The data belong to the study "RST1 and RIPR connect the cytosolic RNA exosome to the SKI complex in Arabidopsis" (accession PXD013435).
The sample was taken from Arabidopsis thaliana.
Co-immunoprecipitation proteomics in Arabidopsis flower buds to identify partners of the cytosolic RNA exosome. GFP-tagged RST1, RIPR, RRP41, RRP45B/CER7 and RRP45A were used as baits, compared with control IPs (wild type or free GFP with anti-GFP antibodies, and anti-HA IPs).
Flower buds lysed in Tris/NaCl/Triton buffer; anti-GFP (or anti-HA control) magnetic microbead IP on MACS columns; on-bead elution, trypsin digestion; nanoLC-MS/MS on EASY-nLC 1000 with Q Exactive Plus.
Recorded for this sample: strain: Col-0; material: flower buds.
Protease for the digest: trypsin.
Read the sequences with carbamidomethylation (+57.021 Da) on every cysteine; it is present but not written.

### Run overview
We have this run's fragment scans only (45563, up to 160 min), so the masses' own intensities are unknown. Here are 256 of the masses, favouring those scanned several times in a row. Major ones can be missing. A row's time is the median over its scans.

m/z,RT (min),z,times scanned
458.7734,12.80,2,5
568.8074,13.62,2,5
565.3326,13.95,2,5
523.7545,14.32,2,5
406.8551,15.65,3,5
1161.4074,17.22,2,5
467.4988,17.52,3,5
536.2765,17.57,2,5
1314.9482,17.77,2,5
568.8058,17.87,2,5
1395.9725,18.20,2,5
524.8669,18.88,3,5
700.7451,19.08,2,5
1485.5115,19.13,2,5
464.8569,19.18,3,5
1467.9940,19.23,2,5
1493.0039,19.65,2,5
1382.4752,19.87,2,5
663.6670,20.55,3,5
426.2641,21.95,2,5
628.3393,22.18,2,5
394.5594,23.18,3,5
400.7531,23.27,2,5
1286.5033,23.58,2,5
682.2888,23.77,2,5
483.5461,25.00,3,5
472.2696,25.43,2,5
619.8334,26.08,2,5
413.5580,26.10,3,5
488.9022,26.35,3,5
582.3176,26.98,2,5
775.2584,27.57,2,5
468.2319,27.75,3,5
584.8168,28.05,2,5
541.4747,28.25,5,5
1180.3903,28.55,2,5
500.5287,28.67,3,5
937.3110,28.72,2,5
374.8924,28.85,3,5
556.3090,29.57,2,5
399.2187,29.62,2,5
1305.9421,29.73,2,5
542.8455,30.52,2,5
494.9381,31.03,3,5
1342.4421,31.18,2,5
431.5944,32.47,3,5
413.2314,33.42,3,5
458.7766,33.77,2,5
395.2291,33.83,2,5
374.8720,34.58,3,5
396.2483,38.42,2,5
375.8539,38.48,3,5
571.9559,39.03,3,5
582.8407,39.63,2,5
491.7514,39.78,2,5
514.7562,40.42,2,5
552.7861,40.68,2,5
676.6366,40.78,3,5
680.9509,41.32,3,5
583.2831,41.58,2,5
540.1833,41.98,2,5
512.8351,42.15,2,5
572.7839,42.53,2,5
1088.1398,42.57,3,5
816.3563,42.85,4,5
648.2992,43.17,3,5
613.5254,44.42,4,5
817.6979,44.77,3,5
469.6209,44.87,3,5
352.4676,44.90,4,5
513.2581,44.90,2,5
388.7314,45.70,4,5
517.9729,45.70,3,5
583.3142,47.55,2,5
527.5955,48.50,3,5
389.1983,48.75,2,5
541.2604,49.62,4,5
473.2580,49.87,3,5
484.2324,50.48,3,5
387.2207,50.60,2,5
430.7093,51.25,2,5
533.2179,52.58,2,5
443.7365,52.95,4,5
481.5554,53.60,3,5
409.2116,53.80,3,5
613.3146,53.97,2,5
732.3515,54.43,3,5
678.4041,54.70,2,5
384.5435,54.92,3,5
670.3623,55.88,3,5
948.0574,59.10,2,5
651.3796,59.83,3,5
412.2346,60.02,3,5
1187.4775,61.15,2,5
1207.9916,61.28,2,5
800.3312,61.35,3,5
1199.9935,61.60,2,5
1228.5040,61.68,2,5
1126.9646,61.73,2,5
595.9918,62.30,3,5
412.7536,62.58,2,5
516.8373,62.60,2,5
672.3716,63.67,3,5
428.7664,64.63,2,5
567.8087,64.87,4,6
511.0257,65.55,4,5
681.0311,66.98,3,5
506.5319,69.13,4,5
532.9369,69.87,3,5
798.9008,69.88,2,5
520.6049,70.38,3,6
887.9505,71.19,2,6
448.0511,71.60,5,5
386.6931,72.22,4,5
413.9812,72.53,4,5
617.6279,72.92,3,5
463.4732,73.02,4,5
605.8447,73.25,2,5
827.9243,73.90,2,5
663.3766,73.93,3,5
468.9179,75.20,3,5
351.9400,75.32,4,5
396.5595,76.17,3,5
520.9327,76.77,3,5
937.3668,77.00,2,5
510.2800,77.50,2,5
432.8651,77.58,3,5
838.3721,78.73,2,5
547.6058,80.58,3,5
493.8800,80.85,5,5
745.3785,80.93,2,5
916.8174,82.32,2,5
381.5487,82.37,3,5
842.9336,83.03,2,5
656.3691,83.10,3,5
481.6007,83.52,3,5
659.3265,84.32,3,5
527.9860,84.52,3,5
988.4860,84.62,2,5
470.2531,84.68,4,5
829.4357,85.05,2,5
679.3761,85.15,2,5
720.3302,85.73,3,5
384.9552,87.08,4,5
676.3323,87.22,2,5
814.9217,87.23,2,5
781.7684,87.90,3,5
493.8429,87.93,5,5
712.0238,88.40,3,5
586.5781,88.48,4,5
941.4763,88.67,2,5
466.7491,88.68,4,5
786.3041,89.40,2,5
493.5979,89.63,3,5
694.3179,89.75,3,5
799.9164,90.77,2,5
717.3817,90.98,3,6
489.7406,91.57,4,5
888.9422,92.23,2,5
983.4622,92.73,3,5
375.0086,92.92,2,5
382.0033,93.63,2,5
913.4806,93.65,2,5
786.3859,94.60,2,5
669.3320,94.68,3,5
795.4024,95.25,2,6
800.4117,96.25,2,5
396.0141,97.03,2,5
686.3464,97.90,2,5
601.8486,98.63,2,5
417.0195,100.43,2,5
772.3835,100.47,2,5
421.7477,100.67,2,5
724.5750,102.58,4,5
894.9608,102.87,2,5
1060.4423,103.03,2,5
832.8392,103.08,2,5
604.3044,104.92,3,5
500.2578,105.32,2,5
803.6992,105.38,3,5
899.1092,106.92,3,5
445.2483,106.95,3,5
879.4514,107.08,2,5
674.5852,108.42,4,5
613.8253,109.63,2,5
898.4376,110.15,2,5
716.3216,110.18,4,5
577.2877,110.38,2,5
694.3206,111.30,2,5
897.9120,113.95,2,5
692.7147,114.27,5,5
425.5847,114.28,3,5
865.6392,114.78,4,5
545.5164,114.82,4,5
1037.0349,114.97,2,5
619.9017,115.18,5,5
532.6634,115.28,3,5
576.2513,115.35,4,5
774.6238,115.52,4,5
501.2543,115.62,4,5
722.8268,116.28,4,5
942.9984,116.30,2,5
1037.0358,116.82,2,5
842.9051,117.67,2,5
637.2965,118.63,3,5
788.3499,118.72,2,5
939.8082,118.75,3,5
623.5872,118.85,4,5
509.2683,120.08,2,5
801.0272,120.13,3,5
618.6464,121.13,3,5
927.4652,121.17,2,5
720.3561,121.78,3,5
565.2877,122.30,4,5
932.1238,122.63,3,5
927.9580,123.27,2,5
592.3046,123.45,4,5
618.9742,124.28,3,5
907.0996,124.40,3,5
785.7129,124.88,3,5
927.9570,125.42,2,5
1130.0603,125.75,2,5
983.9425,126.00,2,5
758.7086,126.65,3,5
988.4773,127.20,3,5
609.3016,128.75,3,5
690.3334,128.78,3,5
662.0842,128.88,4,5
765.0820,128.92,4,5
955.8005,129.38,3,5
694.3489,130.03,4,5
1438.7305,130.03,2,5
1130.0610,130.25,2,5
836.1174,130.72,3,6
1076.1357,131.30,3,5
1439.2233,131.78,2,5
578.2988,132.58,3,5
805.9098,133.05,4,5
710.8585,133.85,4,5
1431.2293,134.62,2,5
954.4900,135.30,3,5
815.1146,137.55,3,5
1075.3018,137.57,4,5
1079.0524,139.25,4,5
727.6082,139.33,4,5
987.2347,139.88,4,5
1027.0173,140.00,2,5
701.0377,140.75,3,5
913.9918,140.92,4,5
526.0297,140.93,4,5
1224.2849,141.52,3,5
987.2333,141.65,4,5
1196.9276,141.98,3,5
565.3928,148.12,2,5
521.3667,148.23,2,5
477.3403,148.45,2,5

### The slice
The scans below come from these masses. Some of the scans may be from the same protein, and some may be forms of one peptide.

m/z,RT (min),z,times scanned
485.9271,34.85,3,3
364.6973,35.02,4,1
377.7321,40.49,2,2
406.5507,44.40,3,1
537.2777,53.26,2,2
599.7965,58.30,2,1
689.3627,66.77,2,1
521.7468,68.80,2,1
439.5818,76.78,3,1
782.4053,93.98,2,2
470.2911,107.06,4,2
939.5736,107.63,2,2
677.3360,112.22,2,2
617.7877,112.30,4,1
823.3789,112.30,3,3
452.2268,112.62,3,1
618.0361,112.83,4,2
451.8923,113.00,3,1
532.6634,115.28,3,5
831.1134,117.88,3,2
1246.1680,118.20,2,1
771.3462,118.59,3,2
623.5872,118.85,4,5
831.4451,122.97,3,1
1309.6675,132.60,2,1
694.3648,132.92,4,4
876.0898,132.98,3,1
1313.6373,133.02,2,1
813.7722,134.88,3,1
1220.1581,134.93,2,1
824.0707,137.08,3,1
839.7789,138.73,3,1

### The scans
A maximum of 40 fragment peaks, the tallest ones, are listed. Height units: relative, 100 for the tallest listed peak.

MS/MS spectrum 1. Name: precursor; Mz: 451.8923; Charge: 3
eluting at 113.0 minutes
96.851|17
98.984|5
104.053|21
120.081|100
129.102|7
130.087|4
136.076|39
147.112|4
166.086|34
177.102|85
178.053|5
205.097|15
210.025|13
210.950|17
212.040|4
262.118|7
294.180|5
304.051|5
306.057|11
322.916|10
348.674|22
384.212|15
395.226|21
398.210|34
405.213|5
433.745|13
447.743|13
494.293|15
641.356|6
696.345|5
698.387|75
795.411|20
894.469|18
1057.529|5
Best match: SRIHDSVVYMF (confident, 99%)
From: V-type proton ATPase subunit d1 (VHA-d1, Q9LJI5) (or a close relative)
Peak labels: 104.053 is imm M, 120.081 is imm F, 136.076 is imm Y, 166.086 is y1, 348.674 is b6++, 398.210 is b7++, 447.743 is b8++, 494.293 is b4, 696.345 is b6, 795.411 is b7, 894.469 is b8, 1057.529 is b9

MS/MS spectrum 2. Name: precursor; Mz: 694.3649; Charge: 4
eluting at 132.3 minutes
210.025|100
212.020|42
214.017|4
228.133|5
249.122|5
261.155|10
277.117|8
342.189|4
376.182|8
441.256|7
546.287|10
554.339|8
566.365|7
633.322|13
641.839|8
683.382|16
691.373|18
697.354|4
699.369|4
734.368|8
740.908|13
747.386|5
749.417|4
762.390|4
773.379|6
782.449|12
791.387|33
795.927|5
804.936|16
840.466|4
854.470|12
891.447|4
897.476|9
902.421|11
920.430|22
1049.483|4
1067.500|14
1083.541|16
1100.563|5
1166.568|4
Best match: RGQVLEVDGEKAVVQVFEGTSGIDNK (confident, 99%)
From: V-type proton ATPase subunit B3 (VHA-B3, Q8W4E2) (or a close relative)
Peak labels: 228.133 is internal-QV, 249.122 is internal-FE-CO, 261.155 is y2, 277.117 is internal-FE, 342.189 is b3, 376.182 is y3, 441.256 is b4, 546.287 is y5, 554.339 is b5, 633.322 is y6, 641.839 is b12++, 683.382 is b6, 691.373 is b13++, 697.354 is y13++, 734.368 is y7, 740.908 is b14++, 773.379 is y8-H2O, 782.449 is b7, 791.387 is y8, 795.927 is b15-H2O++, 804.936 is b15++, 854.470 is b16++, 897.476 is b8, 902.421 is y9-H2O, 920.430 is y9, 1049.483 is y10-H2O, 1067.500 is y10, 1083.541 is b10, 1166.568 is y11

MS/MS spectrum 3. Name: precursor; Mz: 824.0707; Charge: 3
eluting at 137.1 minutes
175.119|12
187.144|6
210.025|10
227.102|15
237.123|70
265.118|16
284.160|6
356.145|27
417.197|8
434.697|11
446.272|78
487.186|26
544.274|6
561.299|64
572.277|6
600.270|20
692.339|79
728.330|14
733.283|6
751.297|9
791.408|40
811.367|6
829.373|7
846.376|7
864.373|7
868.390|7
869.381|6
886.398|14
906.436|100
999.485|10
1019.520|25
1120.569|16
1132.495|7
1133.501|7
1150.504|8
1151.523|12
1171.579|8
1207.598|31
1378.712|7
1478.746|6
Best match: TYPEEMIQTGISTIDVMN(deam)SIAR (confident, 99%)
From: V-type proton ATPase subunit B3 (VHA-B3, Q8W4E2) (or a close relative)
Peak labels: 175.119 is y1, 227.102 is internal-PE, 237.123 is a2, 265.118 is b2, 356.145 is internal-PEE, 417.197 is internal-STID, 446.272 is y4, 487.186 is internal-PEEM, 544.274 is y5-NH3, 561.299 is y5, 600.270 is internal-PEEMI, 692.339 is y6, 728.330 is internal-PEEMIQ, 733.283 is b6-H2O, 751.297 is b6, 791.408 is y7, 846.376 is b7-H2O, 864.373 is b7, 906.436 is y8, 1019.520 is y9, 1120.569 is y10, 1132.495 is b10-H2O, 1133.501 is b10-H2O M+1, 1150.504 is b10, 1207.598 is y11, 1478.746 is y14

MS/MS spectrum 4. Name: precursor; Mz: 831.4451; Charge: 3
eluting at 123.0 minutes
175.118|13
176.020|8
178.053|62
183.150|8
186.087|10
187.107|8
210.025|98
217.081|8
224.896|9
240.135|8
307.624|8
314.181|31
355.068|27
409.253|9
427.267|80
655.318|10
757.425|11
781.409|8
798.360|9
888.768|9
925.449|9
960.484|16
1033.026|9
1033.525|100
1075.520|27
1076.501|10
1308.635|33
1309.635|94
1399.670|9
Best match: GQKIPLFSAAGLPHN(deam)EIAAQICR (fairly confident, 90%)
From: V-type proton ATPase subunit B3 (VHA-B3, Q8W4E2) (or a close relative)
Peak labels: 175.118 is y1, 186.087 is b2, 314.181 is b3, 409.253 is b4-H2O, 427.267 is b4, 655.318 is y11++, 960.484 is y8, 1033.525 is y19++, 1075.520 is y9, 1309.635 is y11

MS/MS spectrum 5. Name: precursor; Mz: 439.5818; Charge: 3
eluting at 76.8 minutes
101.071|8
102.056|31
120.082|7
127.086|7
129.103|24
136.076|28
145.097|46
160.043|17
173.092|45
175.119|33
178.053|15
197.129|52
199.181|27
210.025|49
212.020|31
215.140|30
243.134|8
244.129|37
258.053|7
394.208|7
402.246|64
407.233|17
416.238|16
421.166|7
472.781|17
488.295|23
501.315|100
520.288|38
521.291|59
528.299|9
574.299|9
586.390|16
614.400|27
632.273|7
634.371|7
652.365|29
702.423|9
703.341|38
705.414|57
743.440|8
Best match: GPKYQEIVNIR (confident, 99%)
From: V-type proton ATPase subunit B3 (VHA-B3, Q8W4E2) (or a close relative)
Peak labels: 101.071 is imm Q, 102.056 is imm E, 127.086 is a2, 136.076 is imm Y, 175.119 is y1, 402.246 is y3, 501.315 is y4, 574.299 is b5, 614.400 is y5, 703.341 is b6, 743.440 is y6

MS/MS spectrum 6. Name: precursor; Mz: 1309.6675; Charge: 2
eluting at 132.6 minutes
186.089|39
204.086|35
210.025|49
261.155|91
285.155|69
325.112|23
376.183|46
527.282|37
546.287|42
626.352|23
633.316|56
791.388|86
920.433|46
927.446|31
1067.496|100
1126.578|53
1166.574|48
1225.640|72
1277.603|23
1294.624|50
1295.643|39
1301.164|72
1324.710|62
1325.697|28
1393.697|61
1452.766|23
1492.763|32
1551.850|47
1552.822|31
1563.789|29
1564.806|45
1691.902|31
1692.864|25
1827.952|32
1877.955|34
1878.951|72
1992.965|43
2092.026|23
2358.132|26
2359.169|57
Compared with scan 2, this peptide measures about 156.11 Da lighter. Shared peaks include that scan's y2, y3, y5, y6, y8, y9, y10 and y11. Moved by the same mass: that scan's b6 to 527.282 (b5 here), b7 to 626.352 (b6 here), b10 to 927.446 (b9 here).
Best match: GQVLEVDGEKAVVQVFEGTSGIDNK (confident, 99%)
From: V-type proton ATPase subunit B3 (VHA-B3, Q8W4E2) (or a close relative)
Peak labels: 186.089 is b2, 261.155 is y2, 285.155 is b3, 376.183 is y3, 527.282 is b5, 546.287 is y5, 626.352 is b6, 633.316 is y6, 791.388 is y8, 920.433 is y9, 927.446 is b9, 1067.496 is y10, 1126.578 is b11, 1166.574 is y11, 1225.640 is b12, 1277.603 is y12-NH3, 1294.624 is y12, 1301.164 is p-NH3++, 1324.710 is b13, 1393.697 is y13, 1452.766 is b14, 1492.763 is y14, 1551.850 is b15, 1563.789 is y15, 1691.902 is y16, 1827.952 is b17, 1877.955 is y18, 1878.951 is y18 M+1, 1992.965 is y19, 2092.026 is y20

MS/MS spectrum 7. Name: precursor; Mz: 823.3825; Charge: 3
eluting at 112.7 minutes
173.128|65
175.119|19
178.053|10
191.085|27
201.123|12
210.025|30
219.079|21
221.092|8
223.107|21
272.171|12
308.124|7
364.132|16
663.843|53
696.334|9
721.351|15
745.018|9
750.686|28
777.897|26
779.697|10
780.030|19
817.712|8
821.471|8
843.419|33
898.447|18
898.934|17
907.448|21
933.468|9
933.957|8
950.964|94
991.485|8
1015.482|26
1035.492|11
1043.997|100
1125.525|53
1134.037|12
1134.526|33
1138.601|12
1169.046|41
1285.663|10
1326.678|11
Best match: MSYGESQMLDKAFYEEEVRR (confident, 99%)
From: V-type proton ATPase subunit d1 (VHA-d1, Q9LJI5) (or a close relative)
Peak labels: 175.119 is y1, 191.085 is a2, 219.079 is b2, 221.092 is internal-YG, 308.124 is internal-SYG, 364.132 is b3-H2O, 663.843 is y10++, 696.334 is y17+++, 721.351 is y11++, 750.686 is y18+++, 777.897 is y12++, 779.697 is y19+++, 780.030 is y19+++ M+1, 843.419 is y13++, 898.447 is y14-H2O++, 898.934 is y14-NH3++, 907.448 is y14++, 950.964 is y15++, 1015.482 is y16++, 1043.997 is y17++, 1125.525 is y18++, 1169.046 is y19++, 1326.678 is y10

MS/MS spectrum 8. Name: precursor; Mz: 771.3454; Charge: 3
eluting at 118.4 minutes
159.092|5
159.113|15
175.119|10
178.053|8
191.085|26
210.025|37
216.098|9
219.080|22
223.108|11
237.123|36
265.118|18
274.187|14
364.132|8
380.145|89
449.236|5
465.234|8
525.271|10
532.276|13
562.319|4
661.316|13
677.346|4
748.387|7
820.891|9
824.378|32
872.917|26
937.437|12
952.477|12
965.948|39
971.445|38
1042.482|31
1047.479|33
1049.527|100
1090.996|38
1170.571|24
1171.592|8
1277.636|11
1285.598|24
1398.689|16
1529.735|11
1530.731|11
Compared with scan 7, this peptide measures about 156.11 Da lighter. Recurring here: scan 7's b2 and y1. Shifted by that mass, divided by the ion's charge: that scan's y10 to 1170.571 (y9 here), y15++ to 872.917 (y14++ here), y16++ to 937.437 (y15++ here), y17++ to 965.948 (y16++ here), y18++ to 1047.479 (y17++ here).
Best match: MSYGESQMLDKAFYEEEVR (confident, 99%)
From: V-type proton ATPase subunit d1 (VHA-d1, Q9LJI5) (or a close relative)
Peak labels: 175.119 is y1, 191.085 is a2, 216.098 is internal-SQ, 219.080 is b2, 274.187 is y2, 364.132 is b3-H2O, 532.276 is y4, 661.316 is y5, 820.891 is y13-NH3++, 824.378 is y6, 872.917 is y14++, 937.437 is y15++, 965.948 is y16++, 971.445 is y7, 1042.482 is y8, 1047.479 is y17++, 1090.996 is y18++, 1170.571 is y9, 1285.598 is y10, 1398.689 is y11, 1529.735 is y12, 1530.731 is y12 M+1
Apparently also in the isolation window: TYDLPGFADINTSK (2+, m/z 771.38): 265.118 is b2, 380.145 is b3, 449.236 is y4, 562.319 is y5, 677.346 is y6, 748.387 is y7, 952.477 is y9, 1049.527 is y10, 1277.636 is y12

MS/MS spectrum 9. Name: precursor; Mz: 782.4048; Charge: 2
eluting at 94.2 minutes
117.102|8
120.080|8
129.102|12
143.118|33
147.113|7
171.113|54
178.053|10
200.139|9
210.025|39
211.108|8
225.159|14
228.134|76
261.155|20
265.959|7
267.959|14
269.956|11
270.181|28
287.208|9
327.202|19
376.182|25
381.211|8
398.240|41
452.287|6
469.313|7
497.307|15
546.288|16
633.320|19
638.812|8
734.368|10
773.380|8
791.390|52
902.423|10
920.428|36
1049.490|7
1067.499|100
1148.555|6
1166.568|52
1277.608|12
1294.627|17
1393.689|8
Relative to scan 6, this peptide measures about 1054.53 Da lighter. Shared peaks include scan 6's y5, y6, y8, y9, y10, y11, y12 and y13. Moved by the same mass: that scan's b12 to 171.113 (b2 here), b13 to 270.181 (b3 here), b14 to 398.240 (b4 here).
Best match: AVVQVFEGTSGIDNK (confident, 99%)
From: V-type proton ATPase subunit B3 (VHA-B3, Q8W4E2) (or a close relative)
Peak labels: 120.080 is imm F, 129.102 is y1-H2O, 143.118 is a2, 147.113 is y1, 171.113 is b2, 200.139 is internal-VQ-CO, 228.134 is internal-VQ, 261.155 is y2, 270.181 is b3, 327.202 is internal-VVQ, 376.182 is y3, 381.211 is b4-NH3, 398.240 is b4, 469.313 is a5, 497.307 is b5, 546.288 is y5, 633.320 is y6, 638.812 is y12-H2O++, 734.368 is y7, 773.380 is y8-H2O, 791.390 is y8, 902.423 is y9-H2O, 920.428 is y9, 1049.490 is y10-H2O, 1067.499 is y10, 1148.555 is y11-H2O, 1166.568 is y11, 1277.608 is y12-NH3, 1294.627 is y12, 1393.689 is y13

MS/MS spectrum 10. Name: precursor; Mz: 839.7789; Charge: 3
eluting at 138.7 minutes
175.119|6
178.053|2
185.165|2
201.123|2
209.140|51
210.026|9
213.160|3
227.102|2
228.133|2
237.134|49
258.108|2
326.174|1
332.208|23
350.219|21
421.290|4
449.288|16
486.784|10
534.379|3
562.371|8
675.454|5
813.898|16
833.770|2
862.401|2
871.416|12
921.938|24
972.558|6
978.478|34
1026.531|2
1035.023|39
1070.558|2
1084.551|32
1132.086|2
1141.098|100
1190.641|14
Best match: HVLVILTDMSSYADALREVSAAR (fairly confident, 90%)
From: V-type proton ATPase subunit B3 (VHA-B3, Q8W4E2) (or a close relative)
Peak labels: 175.119 is y1, 185.165 is internal-VL-CO, 209.140 is a2, 213.160 is internal-VL, 237.134 is b2, 258.108 is internal-ADA, 332.208 is b3-H2O, 350.219 is b3, 421.290 is a4, 449.288 is b4, 486.784 is y9++, 534.379 is a5, 562.371 is b5, 675.454 is b6, 813.898 is y15++, 833.770 is p-H2O+++, 862.401 is y16-H2O++, 871.416 is y16++, 921.938 is y17++, 972.558 is y9, 978.478 is y18++, 1035.023 is y19++, 1070.558 is y10-NH3, 1084.551 is y20++, 1132.086 is y21-H2O++, 1141.098 is y21++, 1190.641 is y22++

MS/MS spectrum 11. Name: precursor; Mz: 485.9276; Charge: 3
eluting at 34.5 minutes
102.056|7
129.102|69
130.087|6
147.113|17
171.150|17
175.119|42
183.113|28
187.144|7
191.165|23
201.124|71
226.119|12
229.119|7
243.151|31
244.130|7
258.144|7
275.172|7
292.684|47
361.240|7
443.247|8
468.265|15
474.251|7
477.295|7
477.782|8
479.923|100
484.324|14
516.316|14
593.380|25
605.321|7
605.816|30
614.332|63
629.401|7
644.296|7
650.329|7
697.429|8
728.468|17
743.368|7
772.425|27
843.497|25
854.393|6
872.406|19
Best match: EVSAAREEVPGRR (confident, 99%)
From: V-type proton ATPase subunit B3 (VHA-B3, Q8W4E2) (or a close relative)
Peak labels: 102.056 is a1, 175.119 is y1, 201.124 is a2, 229.119 is b2, 243.151 is y4++, 258.144 is internal-VSA, 292.684 is y5++, 468.265 is y4-NH3, 479.923 is p-H2O+++, 605.321 is y11-H2O++, 605.816 is y11-NH3++, 614.332 is b6, 743.368 is b7, 854.393 is b8-H2O, 872.406 is b8

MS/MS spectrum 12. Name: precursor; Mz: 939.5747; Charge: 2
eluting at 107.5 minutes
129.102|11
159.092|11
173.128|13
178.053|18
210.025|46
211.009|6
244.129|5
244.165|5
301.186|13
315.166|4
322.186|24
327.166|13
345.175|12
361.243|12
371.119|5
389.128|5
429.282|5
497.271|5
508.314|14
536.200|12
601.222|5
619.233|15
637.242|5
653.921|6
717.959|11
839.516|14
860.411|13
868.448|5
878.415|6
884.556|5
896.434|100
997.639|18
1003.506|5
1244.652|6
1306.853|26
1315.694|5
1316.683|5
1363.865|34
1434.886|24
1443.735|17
Best match: TVSGVAGPLVILDKVKGPK (confident, 99%)
From: V-type proton ATPase subunit B3 (VHA-B3, Q8W4E2) (or a close relative)
Peak labels: 129.102 is y1-H2O, 173.128 is a2, 244.129 is internal-VSG, 244.165 is y2, 301.186 is y3, 315.166 is internal-SGVA, 327.166 is b4-H2O, 345.175 is b4, 429.282 is y4, 497.271 is b6-H2O, 653.921 is y12++, 717.959 is y14++, 839.516 is y17++, 884.556 is y8, 997.639 is y9, 1306.853 is y12, 1363.865 is y13

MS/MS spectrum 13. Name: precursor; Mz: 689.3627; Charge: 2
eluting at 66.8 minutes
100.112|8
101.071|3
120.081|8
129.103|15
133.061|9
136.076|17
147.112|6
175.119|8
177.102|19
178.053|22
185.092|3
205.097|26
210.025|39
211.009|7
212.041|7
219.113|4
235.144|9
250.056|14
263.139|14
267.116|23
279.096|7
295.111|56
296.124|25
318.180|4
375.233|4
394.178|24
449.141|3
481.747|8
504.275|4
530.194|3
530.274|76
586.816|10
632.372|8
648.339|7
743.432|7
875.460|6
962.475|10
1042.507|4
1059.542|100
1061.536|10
Best match: GFIPSNEKESLR with an M+1 precursor (confident, 99%)
From: Protein TIC 214 (TIC214, P56785)
Peak labels: 120.081 is imm F, 175.119 is y1, 177.102 is a2, 185.092 is internal-PS, 205.097 is b2, 318.180 is b3, 375.233 is y3, 481.747 is y8++, 504.275 is y4, 530.274 is y9++, 586.816 is y10++, 632.372 is y5, 875.460 is y7, 1042.507 is y9-NH3, 1059.542 is y9

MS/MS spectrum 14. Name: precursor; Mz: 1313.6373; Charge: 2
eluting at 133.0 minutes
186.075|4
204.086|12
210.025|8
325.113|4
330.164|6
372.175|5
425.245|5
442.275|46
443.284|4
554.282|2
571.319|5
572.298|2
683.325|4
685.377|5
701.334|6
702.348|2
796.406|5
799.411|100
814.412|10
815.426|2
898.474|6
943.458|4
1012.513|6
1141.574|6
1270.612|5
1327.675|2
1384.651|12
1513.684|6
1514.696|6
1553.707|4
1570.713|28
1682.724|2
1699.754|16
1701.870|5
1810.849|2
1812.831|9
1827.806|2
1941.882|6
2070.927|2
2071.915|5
Best match: LISELEELEGENEENVPMEPGIR (confident, 99%)
From: Protein TIC 214 (TIC214, P56785)
Peak labels: 330.164 is internal-ISE, 372.175 is internal-ELE, 425.245 is b4-H2O, 442.275 is y4, 554.282 is y5-NH3, 571.319 is y5, 685.377 is b6, 702.348 is y6, 796.406 is b7-H2O, 799.411 is y7, 814.412 is b7, 898.474 is y8, 1012.513 is y9, 1141.574 is y10, 1270.612 is y11, 1384.651 is y12, 1513.684 is y13, 1514.696 is y13 M+1, 1553.707 is y14-NH3, 1570.713 is y14, 1682.724 is y15-NH3, 1699.754 is y15, 1810.849 is b16-NH3, 1812.831 is y16, 1941.882 is y17, 2070.927 is y18, 2071.915 is y18 M+1

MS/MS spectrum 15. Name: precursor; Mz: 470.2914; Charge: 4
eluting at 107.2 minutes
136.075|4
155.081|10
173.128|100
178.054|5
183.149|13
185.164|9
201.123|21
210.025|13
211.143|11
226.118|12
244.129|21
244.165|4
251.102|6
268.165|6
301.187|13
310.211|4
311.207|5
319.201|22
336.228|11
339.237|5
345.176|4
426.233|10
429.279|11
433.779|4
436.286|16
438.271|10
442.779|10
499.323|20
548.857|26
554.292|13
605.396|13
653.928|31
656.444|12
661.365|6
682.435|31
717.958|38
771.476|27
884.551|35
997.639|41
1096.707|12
Same neutral mass as scan 12, in a different charge state and at about the same time. Shared peaks include scan 12's b4, y2, y3, y4, y8, y9, y12++ and y14++.
Best match: TVSGVAGPLVILDKVKGPK (confident, 99%)
From: V-type proton ATPase subunit B3 (VHA-B3, Q8W4E2) (or a close relative)
Peak labels: 155.081 is internal-GP, 173.128 is a2, 183.149 is internal-PL-CO, 201.123 is b2, 211.143 is internal-PL, 226.118 is internal-AGP, 244.129 is internal-DK, 244.165 is y2, 268.165 is internal-GPL, 301.187 is y3, 310.211 is internal-PLV, 345.176 is b4, 426.233 is b5-H2O, 429.279 is y4, 433.779 is y8-H2O++, 436.286 is y12+++, 442.779 is y8++, 499.323 is y9++, 548.857 is y10++, 554.292 is b7-H2O, 605.396 is y11++, 653.928 is y12++, 656.444 is y6, 682.435 is y13++, 717.958 is y14++, 771.476 is y7, 884.551 is y8, 997.639 is y9, 1096.707 is y10

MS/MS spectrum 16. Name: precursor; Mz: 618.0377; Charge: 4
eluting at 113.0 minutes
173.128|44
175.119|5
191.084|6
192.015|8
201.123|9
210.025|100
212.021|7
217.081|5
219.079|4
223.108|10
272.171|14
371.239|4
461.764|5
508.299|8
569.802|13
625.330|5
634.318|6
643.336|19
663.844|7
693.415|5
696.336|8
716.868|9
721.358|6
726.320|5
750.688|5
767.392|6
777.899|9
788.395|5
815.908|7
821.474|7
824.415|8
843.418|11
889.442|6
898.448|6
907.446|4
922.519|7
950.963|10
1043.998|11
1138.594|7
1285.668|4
Best match: MSYGESQMLDKAFYEEEVRR with an M+1 precursor (fairly confident, 90%)
From: V-type proton ATPase subunit d1 (VHA-d1, Q9LJI5) (or a close relative)
Peak labels: 175.119 is y1, 191.084 is a2, 219.079 is b2, 634.318 is y15+++, 663.844 is y10++, 696.336 is y17+++, 721.358 is y11++, 750.688 is y18+++, 777.899 is y12++, 843.418 is y13++, 898.448 is y14-H2O++, 907.446 is y14++, 950.963 is y15++, 1043.998 is y17++

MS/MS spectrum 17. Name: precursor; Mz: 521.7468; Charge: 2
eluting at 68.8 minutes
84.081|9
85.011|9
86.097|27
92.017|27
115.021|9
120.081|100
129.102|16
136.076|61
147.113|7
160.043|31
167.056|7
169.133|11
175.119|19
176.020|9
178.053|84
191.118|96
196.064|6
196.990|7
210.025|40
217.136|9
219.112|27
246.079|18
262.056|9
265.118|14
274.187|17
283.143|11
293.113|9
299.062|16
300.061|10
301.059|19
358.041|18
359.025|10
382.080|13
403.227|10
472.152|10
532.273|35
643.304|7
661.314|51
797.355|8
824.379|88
Compared with scan 8, this peptide measures about 1269.54 Da lighter. Shared peaks include scan 8's y1, y2, y4, y5 and y6.
Best match: AFYEEEVR (confident, 99%)
From: V-type proton ATPase subunit d1 (VHA-d1, Q9LJI5) (or a close relative)
Peak labels: 120.081 is imm F, 136.076 is imm Y, 175.119 is y1, 191.118 is a2, 219.112 is b2, 265.118 is internal-YE-CO, 274.187 is y2, 293.113 is internal-YE, 403.227 is y3, 532.273 is y4, 643.304 is y5-H2O, 661.314 is y5, 824.379 is y6

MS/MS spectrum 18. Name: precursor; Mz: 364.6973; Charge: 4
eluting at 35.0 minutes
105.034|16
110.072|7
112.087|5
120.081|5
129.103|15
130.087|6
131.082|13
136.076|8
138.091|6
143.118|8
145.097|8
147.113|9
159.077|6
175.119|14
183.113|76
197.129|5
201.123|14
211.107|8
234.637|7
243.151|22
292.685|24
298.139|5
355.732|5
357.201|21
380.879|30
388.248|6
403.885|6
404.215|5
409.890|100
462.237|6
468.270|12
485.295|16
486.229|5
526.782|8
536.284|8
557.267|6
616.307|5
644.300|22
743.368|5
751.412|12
The same neutral mass as scan 11, in a different charge state. Shared peaks include that scan's b7, y1, y4++ and y5++.
Best match: EVSAAREEVPGRR (confident, 99%)
From: V-type proton ATPase subunit B3 (VHA-B3, Q8W4E2) (or a close relative)
Peak labels: 112.087 is imm R-NH3, 130.087 is y3+++, 131.082 is internal-SA-CO, 159.077 is internal-SA, 175.119 is y1, 197.129 is internal-VP, 201.123 is a2, 211.107 is b2-H2O, 234.637 is y4-NH3++, 243.151 is y4++, 292.685 is y5++, 298.139 is b3-H2O, 380.879 is y10+++, 409.890 is y11+++, 468.270 is y4-NH3, 485.295 is y4, 486.229 is internal-AREE, 526.782 is y9-NH3++, 743.368 is b7

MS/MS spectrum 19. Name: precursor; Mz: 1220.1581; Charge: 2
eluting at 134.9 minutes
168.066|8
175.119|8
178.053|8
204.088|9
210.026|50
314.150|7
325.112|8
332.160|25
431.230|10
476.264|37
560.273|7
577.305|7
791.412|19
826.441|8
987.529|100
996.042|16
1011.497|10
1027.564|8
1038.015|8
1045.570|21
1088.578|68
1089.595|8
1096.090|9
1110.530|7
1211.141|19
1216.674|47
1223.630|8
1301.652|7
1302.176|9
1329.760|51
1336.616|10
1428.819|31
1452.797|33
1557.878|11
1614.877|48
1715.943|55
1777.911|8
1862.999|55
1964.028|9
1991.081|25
Best match: FTTVQFTGEVLKTPVSLDMLGR (fairly confident, 90%)
From: V-type proton ATPase subunit B3 (VHA-B3, Q8W4E2) (or a close relative)
Peak labels: 175.119 is y1, 332.160 is b3-H2O, 431.230 is b4-H2O, 476.264 is y4, 560.273 is b5-NH3, 577.305 is b5, 791.412 is y7, 987.529 is y9, 996.042 is y18++, 1011.497 is b9, 1045.570 is y19++, 1088.578 is y10, 1096.090 is y20++, 1110.530 is b10, 1211.141 is p-H2O++, 1216.674 is y11, 1223.630 is b11, 1329.760 is y12, 1428.819 is y13, 1452.797 is b13, 1557.878 is y14, 1614.877 is y15, 1715.943 is y16, 1862.999 is y17, 1964.028 is b18, 1991.081 is y18

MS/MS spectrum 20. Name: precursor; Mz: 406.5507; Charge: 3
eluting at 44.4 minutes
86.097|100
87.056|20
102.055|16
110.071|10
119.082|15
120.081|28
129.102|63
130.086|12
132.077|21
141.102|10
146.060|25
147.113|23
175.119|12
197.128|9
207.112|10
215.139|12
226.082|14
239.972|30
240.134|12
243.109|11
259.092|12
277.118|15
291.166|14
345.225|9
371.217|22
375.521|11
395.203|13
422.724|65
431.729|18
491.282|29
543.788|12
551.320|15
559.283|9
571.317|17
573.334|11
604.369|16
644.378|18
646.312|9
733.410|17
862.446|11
Best match: NQIEEISKEK (confident, 99%)
From: Protein TIC 214 (TIC214, P56785)
Peak labels: 86.097 is imm L/I, 87.056 is a1, 102.055 is imm E, 129.102 is y1-H2O, 130.086 is y1-NH3, 147.113 is y1, 226.082 is b2-NH3, 243.109 is b2, 259.092 is internal-EE, 422.724 is y7-H2O++, 431.729 is y7++, 491.282 is y4, 543.788 is y9-NH3++, 604.369 is y5, 733.410 is y6, 862.446 is y7

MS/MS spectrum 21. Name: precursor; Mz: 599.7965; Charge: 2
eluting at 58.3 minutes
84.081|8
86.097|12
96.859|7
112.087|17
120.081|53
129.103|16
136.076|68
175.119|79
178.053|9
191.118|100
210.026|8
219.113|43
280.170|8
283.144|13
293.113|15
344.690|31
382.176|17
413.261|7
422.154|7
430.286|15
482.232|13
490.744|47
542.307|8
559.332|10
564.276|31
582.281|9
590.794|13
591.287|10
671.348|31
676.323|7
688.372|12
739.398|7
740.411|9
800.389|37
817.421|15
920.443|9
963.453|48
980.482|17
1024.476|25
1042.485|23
Compared with scan 17, the neutral mass is about 156.10 Da heavier. The peaks in common include scan 17's b2 and y1. Moved by the same mass: scan 17's y2 to 430.286 (y3 here), y3 to 559.332 (y4 here), y4 to 688.372 (y5 here), y5 to 817.421 (y6 here), y6 to 980.482 (y7 here).
Best match: AFYEEEVRR (confident, 99%)
From: V-type proton ATPase subunit d1 (VHA-d1, Q9LJI5) (or a close relative)
Peak labels: 112.087 is imm R-NH3, 120.081 is imm F, 136.076 is imm Y, 175.119 is y1, 191.118 is a2, 219.113 is b2, 280.170 is y4++, 293.113 is internal-YE, 344.690 is y5++, 382.176 is b3, 413.261 is y3-NH3, 422.154 is internal-YEE, 430.286 is y3, 482.232 is y7-NH3++, 490.744 is y7++, 542.307 is y4-NH3, 559.332 is y4, 564.276 is y8++, 590.794 is p-H2O++, 591.287 is p-NH3++, 671.348 is y5-NH3, 688.372 is y5, 800.389 is y6-NH3, 817.421 is y6, 963.453 is y7-NH3, 980.482 is y7, 1024.476 is b8

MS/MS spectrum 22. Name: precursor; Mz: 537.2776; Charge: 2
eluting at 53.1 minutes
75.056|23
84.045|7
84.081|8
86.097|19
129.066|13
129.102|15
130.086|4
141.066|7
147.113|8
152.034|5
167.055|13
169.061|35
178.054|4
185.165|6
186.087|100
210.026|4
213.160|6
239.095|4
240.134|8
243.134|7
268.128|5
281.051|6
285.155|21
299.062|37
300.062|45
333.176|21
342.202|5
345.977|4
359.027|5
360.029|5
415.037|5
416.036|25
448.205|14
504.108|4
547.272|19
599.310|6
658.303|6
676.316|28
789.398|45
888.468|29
Against scan 6, the neutral mass is about 1544.78 Da lighter. Shared peaks include scan 6's b2 and b3. Shifted by that mass: that scan's y18 to 333.176 (y3 here).
Best match: GQVLEVDGEK (confident, 99%)
From: V-type proton ATPase subunit B3 (VHA-B3, Q8W4E2) (or a close relative)
Peak labels: 84.045 is imm E-H2O, 84.081 is imm K-NH3, 86.097 is imm L/I, 129.102 is y1-H2O, 130.086 is y1-NH3, 147.113 is y1, 169.061 is b2-NH3, 185.165 is internal-VL-CO, 186.087 is b2, 213.160 is internal-VL, 243.134 is internal-LE, 268.128 is b3-NH3, 285.155 is b3, 333.176 is y3, 342.202 is internal-VLE, 448.205 is y4, 547.272 is y5, 658.303 is y6-H2O, 676.316 is y6, 789.398 is y7, 888.468 is y8

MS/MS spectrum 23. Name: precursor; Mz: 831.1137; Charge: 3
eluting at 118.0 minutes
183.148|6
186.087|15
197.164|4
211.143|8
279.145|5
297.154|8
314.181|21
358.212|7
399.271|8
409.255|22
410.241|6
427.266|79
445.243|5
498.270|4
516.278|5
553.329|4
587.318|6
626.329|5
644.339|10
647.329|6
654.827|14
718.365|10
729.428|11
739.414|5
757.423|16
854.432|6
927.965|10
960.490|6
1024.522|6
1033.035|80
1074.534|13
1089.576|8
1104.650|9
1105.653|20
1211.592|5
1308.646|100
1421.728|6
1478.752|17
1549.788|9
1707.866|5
Against scan 4, the neutral mass is about 0.99 Da lighter. Shared peaks include scan 4's b2, b3, b4 and y8. Shifted by that mass, divided by the ion's charge: scan 4's y9 to 1074.534, y11 to 1308.646, y11++ to 654.827, y19++ to 1033.035.
Best match: GQKIPLFSAAGLPHNEIAAQICR (confident, 99%)
From: V-type proton ATPase subunit B3 (VHA-B3, Q8W4E2) (or a close relative)
Peak labels: 183.148 is internal-IP-CO, 186.087 is b2, 211.143 is internal-IP, 297.154 is b3-NH3, 314.181 is b3, 358.212 is internal-PLF, 399.271 is a4, 409.255 is b4-H2O, 410.241 is b4-NH3, 427.266 is b4, 445.243 is internal-PLFS, 516.278 is internal-PLFSA, 587.318 is internal-PLFSAA, 647.329 is y5, 654.827 is y11++, 718.365 is y6, 757.423 is b15-H2O++, 854.432 is y16++, 927.965 is y17++, 960.490 is y8, 1024.522 is y19-NH3++, 1033.035 is y19++, 1074.534 is y9, 1089.576 is y20++, 1211.592 is y10, 1308.646 is y11, 1421.728 is y12, 1478.752 is y13, 1549.788 is y14, 1707.866 is y16

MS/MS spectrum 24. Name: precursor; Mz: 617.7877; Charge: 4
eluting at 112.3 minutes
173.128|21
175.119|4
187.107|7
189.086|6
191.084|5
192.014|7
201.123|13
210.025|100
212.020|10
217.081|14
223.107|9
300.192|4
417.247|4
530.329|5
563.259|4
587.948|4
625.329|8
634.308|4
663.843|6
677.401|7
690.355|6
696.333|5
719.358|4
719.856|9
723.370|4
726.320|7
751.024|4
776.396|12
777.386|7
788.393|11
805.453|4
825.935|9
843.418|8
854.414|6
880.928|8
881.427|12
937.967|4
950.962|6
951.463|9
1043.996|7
The same neutral mass as scan 7, in a different charge state and at about the same time. The peaks in common include that scan's y1, y10++, y13++, y15++, y17++ and y17+++.
Best match: MSYGESQMLDKAFYEEEVRR (fairly confident, 90%)
From: V-type proton ATPase subunit d1 (VHA-d1, Q9LJI5) (or a close relative)
Peak labels: 175.119 is y1, 191.084 is a2, 634.308 is y15+++, 663.843 is y10++, 696.333 is y17+++, 843.418 is y13++, 950.962 is y15++, 951.463 is y15++ M+1, 1043.996 is y17++

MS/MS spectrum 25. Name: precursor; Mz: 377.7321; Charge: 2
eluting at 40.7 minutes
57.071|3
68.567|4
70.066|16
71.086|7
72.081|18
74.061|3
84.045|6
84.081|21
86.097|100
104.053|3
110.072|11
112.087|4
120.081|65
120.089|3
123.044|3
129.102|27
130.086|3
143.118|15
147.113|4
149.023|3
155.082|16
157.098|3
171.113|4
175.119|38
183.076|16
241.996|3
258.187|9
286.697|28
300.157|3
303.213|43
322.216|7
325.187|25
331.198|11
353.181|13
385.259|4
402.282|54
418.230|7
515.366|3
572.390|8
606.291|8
Best match: (pyro)-QAGLVKR (fairly confident, 90%)
From: V-type proton ATPase subunit B3 (VHA-B3, Q8W4E2) (or a close relative)
Peak labels: 72.081 is imm V, 84.045 is a1, 84.081 is imm K-NH3, 86.097 is imm L/I, 112.087 is imm R-NH3, 143.118 is internal-GL-CO, 155.082 is a2, 171.113 is internal-GL, 175.119 is y1, 183.076 is b2, 258.187 is y4++, 286.697 is y5++, 303.213 is y2, 322.216 is y6++, 325.187 is a4, 353.181 is b4, 385.259 is y3-NH3, 402.282 is y3, 515.366 is y4, 572.390 is y5

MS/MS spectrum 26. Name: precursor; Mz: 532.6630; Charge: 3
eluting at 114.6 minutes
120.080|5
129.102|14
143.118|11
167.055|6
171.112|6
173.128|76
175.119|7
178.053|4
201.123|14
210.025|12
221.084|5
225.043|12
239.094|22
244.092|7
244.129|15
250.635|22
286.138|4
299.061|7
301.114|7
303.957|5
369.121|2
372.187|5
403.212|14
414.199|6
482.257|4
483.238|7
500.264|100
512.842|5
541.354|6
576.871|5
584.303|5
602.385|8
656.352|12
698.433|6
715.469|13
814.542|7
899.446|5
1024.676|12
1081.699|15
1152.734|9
Compared with scan 12, the neutral mass is about 282.17 Da lighter. Moved by the same mass, divided by the ion's charge: that scan's y8 to 602.385 (y5 here), y9 to 715.469 (y6 here), y12 to 1024.676 (y9 here), y12++ to 512.842 (y9++ here), y13 to 1081.699 (y10 here).
Best match: TVSGVAGPLVILDKVK (fairly confident, 90%)
From: V-type proton ATPase subunit B3 (VHA-B3, Q8W4E2) (or a close relative)
Peak labels: 129.102 is y1-H2O, 173.128 is a2, 201.123 is b2, 244.129 is internal-VSG, 512.842 is y9++, 541.354 is y10++, 576.871 is y11++, 602.385 is y5, 698.433 is y14++, 715.469 is y6, 814.542 is y7, 1024.676 is y9, 1081.699 is y10, 1152.734 is y11
Apparently also in the isolation window: GLDQGILGGEGVPPMR (3+, m/z 532.61): 171.112 is b2, 175.119 is y1, 286.138 is b3, 403.212 is y3, 414.199 is b4, 500.264 is y4, 584.303 is b6, 656.352 is y6, 899.446 is y9

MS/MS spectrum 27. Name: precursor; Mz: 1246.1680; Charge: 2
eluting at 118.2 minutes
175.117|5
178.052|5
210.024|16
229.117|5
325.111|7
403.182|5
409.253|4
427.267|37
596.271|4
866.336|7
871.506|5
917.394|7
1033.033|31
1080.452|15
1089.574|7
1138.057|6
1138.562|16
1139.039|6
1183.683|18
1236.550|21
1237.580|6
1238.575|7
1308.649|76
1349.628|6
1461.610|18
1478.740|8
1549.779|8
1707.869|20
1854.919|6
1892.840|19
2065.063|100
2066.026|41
Same neutral mass as scan 23, at another charge and at about the same time. The peaks in common include scan 23's b4, y11, y13, y14, y16, y19++ and y20++.
Best match: GQKIPLFSAAGLPHNEIAAQICR (fairly confident, 90%)
From: V-type proton ATPase subunit B3 (VHA-B3, Q8W4E2) (or a close relative)
Peak labels: 175.117 is y1, 409.253 is b4-H2O, 427.267 is b4, 871.506 is b8, 1033.033 is y19++, 1089.574 is y20++, 1183.683 is b12, 1308.649 is y11, 1478.740 is y13, 1549.779 is y14, 1707.869 is y16, 1854.919 is y17, 2065.063 is y19

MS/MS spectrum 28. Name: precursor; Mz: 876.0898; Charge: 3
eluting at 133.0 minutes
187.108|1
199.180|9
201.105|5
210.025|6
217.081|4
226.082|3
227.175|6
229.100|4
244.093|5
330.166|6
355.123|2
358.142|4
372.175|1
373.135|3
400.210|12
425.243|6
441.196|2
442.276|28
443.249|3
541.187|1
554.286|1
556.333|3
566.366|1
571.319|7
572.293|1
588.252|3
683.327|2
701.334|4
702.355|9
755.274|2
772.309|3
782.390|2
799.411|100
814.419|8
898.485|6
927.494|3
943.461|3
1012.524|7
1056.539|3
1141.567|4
The same neutral mass as scan 14, at another charge and at about the same time. Shared peaks include scan 14's b7, y4, y5, y6, y7, y8, y9 and y10.
Best match: LISELEELEGENEENVPMEPGIR (confident, 99%)
From: Protein TIC 214 (TIC214, P56785)
Peak labels: 199.180 is a2, 201.105 is internal-PM-CO, 217.081 is internal-SE, 226.082 is internal-EN-H2O, 227.175 is b2, 229.100 is internal-PM, 244.093 is internal-EN, 330.166 is internal-ISE, 355.123 is internal-ENE-H2O, 358.142 is internal-PME, 372.175 is internal-ELE, 373.135 is internal-ENE, 400.210 is y7++, 425.243 is b4-H2O, 442.276 is y4, 443.249 is b4, 554.286 is y5-NH3, 556.333 is b5, 571.319 is y5, 702.355 is y6, 782.390 is y7-NH3, 799.411 is y7, 814.419 is b7, 898.485 is y8, 927.494 is b8, 1012.524 is y9, 1056.539 is b9, 1141.567 is y10

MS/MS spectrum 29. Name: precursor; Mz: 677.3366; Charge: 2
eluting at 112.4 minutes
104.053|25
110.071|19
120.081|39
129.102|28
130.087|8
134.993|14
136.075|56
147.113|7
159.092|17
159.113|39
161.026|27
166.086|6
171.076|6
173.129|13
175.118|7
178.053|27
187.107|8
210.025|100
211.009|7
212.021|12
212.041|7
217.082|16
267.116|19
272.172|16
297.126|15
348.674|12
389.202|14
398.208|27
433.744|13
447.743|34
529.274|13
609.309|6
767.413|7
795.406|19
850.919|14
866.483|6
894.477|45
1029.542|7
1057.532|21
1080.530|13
The same neutral mass as scan 1, at another charge. The peaks in common include that scan's b6++, b7, b7++, b8, b8++, b9 and y1.
Best match: SRIHDSVVYMF (confident, 99%)
From: V-type proton ATPase subunit d1 (VHA-d1, Q9LJI5) (or a close relative)
Peak labels: 104.053 is imm M, 110.071 is imm H, 120.081 is imm F, 136.075 is imm Y, 159.113 is internal-SV-CO, 166.086 is y1, 187.107 is internal-SV, 297.126 is y2, 348.674 is b6++, 389.202 is b7-H2O++, 398.208 is b7++, 447.743 is b8++, 529.274 is b9++, 609.309 is b5, 767.413 is a7, 795.406 is b7, 866.483 is a8, 894.477 is b8, 1029.542 is a9, 1057.532 is b9

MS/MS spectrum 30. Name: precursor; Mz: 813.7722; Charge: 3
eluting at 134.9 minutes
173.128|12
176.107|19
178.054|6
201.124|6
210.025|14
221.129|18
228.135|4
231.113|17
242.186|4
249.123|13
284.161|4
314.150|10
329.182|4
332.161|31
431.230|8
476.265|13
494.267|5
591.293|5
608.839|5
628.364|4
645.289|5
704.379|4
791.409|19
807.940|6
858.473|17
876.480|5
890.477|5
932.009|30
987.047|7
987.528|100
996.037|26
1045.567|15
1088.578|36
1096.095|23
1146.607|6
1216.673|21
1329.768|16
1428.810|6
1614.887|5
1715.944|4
The same neutral mass as scan 19, in a different charge state and at about the same time. The peaks in common include that scan's y11, y12, y13, y15, y16, y18++, y19++ and y20++.
Best match: FTTVQFTGEVLKTPVSLDMLGR (confident, 99%)
From: V-type proton ATPase subunit B3 (VHA-B3, Q8W4E2) (or a close relative)
Peak labels: 173.128 is internal-TV-CO, 201.124 is internal-TV, 221.129 is a2, 228.135 is internal-VQ, 231.113 is b2-H2O, 242.186 is internal-LK, 249.123 is b2, 284.161 is internal-PVS, 329.182 is internal-TVQ, 332.161 is b3-H2O, 431.230 is b4-H2O, 476.265 is y4, 494.267 is y9++, 591.293 is y5, 608.839 is y11++, 704.379 is y6, 791.409 is y7, 807.940 is y15++, 858.473 is y16++, 890.477 is y8, 932.009 is y17++, 987.528 is y9, 996.037 is y18++, 1045.567 is y19++, 1088.578 is y10, 1096.095 is y20++, 1146.607 is y21++, 1216.673 is y11, 1329.768 is y12, 1428.810 is y13, 1614.887 is y15, 1715.944 is y16

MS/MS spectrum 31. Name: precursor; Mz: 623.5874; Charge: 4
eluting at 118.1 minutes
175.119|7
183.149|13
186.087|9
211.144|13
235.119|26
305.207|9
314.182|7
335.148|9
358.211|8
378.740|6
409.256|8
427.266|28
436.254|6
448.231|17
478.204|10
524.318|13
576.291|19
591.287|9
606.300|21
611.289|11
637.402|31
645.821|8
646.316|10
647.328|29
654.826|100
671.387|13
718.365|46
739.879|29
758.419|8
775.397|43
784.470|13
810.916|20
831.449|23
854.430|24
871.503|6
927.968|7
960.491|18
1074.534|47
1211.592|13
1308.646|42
Same neutral mass as scan 27, in a different charge state and at about the same time. Recurring here: scan 27's b4, b8, y1 and y11.
Best match: GQKIPLFSAAGLPHNEIAAQICR (confident, 99%)
From: V-type proton ATPase subunit B3 (VHA-B3, Q8W4E2) (or a close relative)
Peak labels: 175.119 is y1, 183.149 is internal-IP-CO, 186.087 is b2, 211.144 is internal-IP, 235.119 is internal-PH, 314.182 is b3, 335.148 is y2, 358.211 is internal-PLF, 409.256 is b4-H2O, 427.266 is b4, 436.254 is b8++, 448.231 is y3, 478.204 is internal-PHNE, 524.318 is b5, 576.291 is y4, 591.287 is internal-PHNEI, 606.300 is y10++, 637.402 is b6, 645.821 is y11-H2O++, 646.316 is y11-NH3++, 647.328 is y5, 654.826 is y11++, 718.365 is y6, 739.879 is y13++, 775.397 is y14++, 784.470 is b7, 810.916 is y15++, 831.449 is y7, 854.430 is y16++, 871.503 is b8, 927.968 is y17++, 960.491 is y8, 1074.534 is y9, 1211.592 is y10, 1308.646 is y11

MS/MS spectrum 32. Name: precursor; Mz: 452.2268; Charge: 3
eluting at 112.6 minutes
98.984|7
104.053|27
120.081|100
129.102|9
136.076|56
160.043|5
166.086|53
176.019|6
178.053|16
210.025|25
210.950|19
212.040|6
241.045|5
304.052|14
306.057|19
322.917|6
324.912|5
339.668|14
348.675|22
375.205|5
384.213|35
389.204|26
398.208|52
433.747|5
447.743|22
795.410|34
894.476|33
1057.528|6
Best match: SRIHDSVVYMF with an M+1 precursor (confident, 99%)
From: V-type proton ATPase subunit d1 (VHA-d1, Q9LJI5) (or a close relative)
Peak labels: 104.053 is imm M, 120.081 is imm F, 136.076 is imm Y, 166.086 is y1, 339.668 is b6-H2O++, 348.675 is b6++, 389.204 is b7-H2O++, 398.208 is b7++, 447.743 is b8++, 795.410 is b7, 894.476 is b8

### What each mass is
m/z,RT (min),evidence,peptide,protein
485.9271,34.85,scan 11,EVSAAREEVPGRR,VHA-B3 (or a close relative)
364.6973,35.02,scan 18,EVSAAREEVPGRR,VHA-B3 (or a close relative)
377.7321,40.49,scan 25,(pyro)-QAGLVKR,VHA-B3 (or a close relative)
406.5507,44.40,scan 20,NQIEEISKEK,TIC214
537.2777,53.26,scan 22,GQVLEVDGEK,VHA-B3 (or a close relative)
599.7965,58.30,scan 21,AFYEEEVRR,VHA-d1 (or a close relative)
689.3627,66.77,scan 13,GFIPSNEKESLR with an M+1 precursor,TIC214
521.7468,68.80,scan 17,AFYEEEVR,VHA-d1 (or a close relative)
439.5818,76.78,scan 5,GPKYQEIVNIR,VHA-B3 (or a close relative)
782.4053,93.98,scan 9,AVVQVFEGTSGIDNK,VHA-B3 (or a close relative)
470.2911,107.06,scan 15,TVSGVAGPLVILDKVKGPK,VHA-B3 (or a close relative)
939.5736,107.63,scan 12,TVSGVAGPLVILDKVKGPK,VHA-B3 (or a close relative)
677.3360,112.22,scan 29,SRIHDSVVYMF,VHA-d1 (or a close relative)
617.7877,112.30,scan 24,MSYGESQMLDKAFYEEEVRR,VHA-d1 (or a close relative)
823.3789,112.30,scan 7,MSYGESQMLDKAFYEEEVRR,VHA-d1 (or a close relative)
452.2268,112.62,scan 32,SRIHDSVVYMF with an M+1 precursor,VHA-d1 (or a close relative)
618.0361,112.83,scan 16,MSYGESQMLDKAFYEEEVRR with an M+1 precursor,VHA-d1 (or a close relative)
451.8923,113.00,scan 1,SRIHDSVVYMF,VHA-d1 (or a close relative)
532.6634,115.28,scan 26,TVSGVAGPLVILDKVK,VHA-B3 (or a close relative)
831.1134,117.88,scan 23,GQKIPLFSAAGLPHNEIAAQICR,VHA-B3 (or a close relative)
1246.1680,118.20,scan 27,GQKIPLFSAAGLPHNEIAAQICR,VHA-B3 (or a close relative)
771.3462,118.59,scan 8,MSYGESQMLDKAFYEEEVR,VHA-d1 (or a close relative)
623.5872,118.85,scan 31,GQKIPLFSAAGLPHNEIAAQICR,VHA-B3 (or a close relative)
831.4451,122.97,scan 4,GQKIPLFSAAGLPHN(deam)EIAAQICR,VHA-B3 (or a close relative)
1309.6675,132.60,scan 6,GQVLEVDGEKAVVQVFEGTSGIDNK,VHA-B3 (or a close relative)
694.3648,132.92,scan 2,RGQVLEVDGEKAVVQVFEGTSGIDNK,VHA-B3 (or a close relative)
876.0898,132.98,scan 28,LISELEELEGENEENVPMEPGIR,TIC214
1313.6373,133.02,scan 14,LISELEELEGENEENVPMEPGIR,TIC214
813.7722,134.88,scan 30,FTTVQFTGEVLKTPVSLDMLGR,VHA-B3 (or a close relative)
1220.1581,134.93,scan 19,FTTVQFTGEVLKTPVSLDMLGR,VHA-B3 (or a close relative)
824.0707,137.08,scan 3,TYPEEMIQTGISTIDVMN(deam)SIAR,VHA-B3 (or a close relative)
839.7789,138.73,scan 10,HVLVILTDMSSYADALREVSAAR,VHA-B3 (or a close relative)

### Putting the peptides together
- Scans 1, 7, 8, 16, 17, 21, 24, 29 and 32: 5 peptides of V-type proton ATPase subunit d1 (VHA-d1, Q9LJI5). These scans cover residues 281-300 and 341-351 of its 351 residues. Each could also come from a close relative.
- Scans 2, 3, 4, 5, 6, 9, 10, 11, 12, 15, 18, 19, 22, 23, 25, 26, 27, 30 and 31: 13 peptides of V-type proton ATPase subunit B3 (VHA-B3, Q8W4E2). These scans cover residues 21-47, 55-102, 136-187 and 269-298 of its 487 residues. Each could also come from a close relative.
- Scans 13, 14, 20 and 28: 3 peptides of Protein TIC 214 (TIC214, P56785). These scans cover residues 611-633, 1025-1034 and 1462-1473 of its 1786 residues.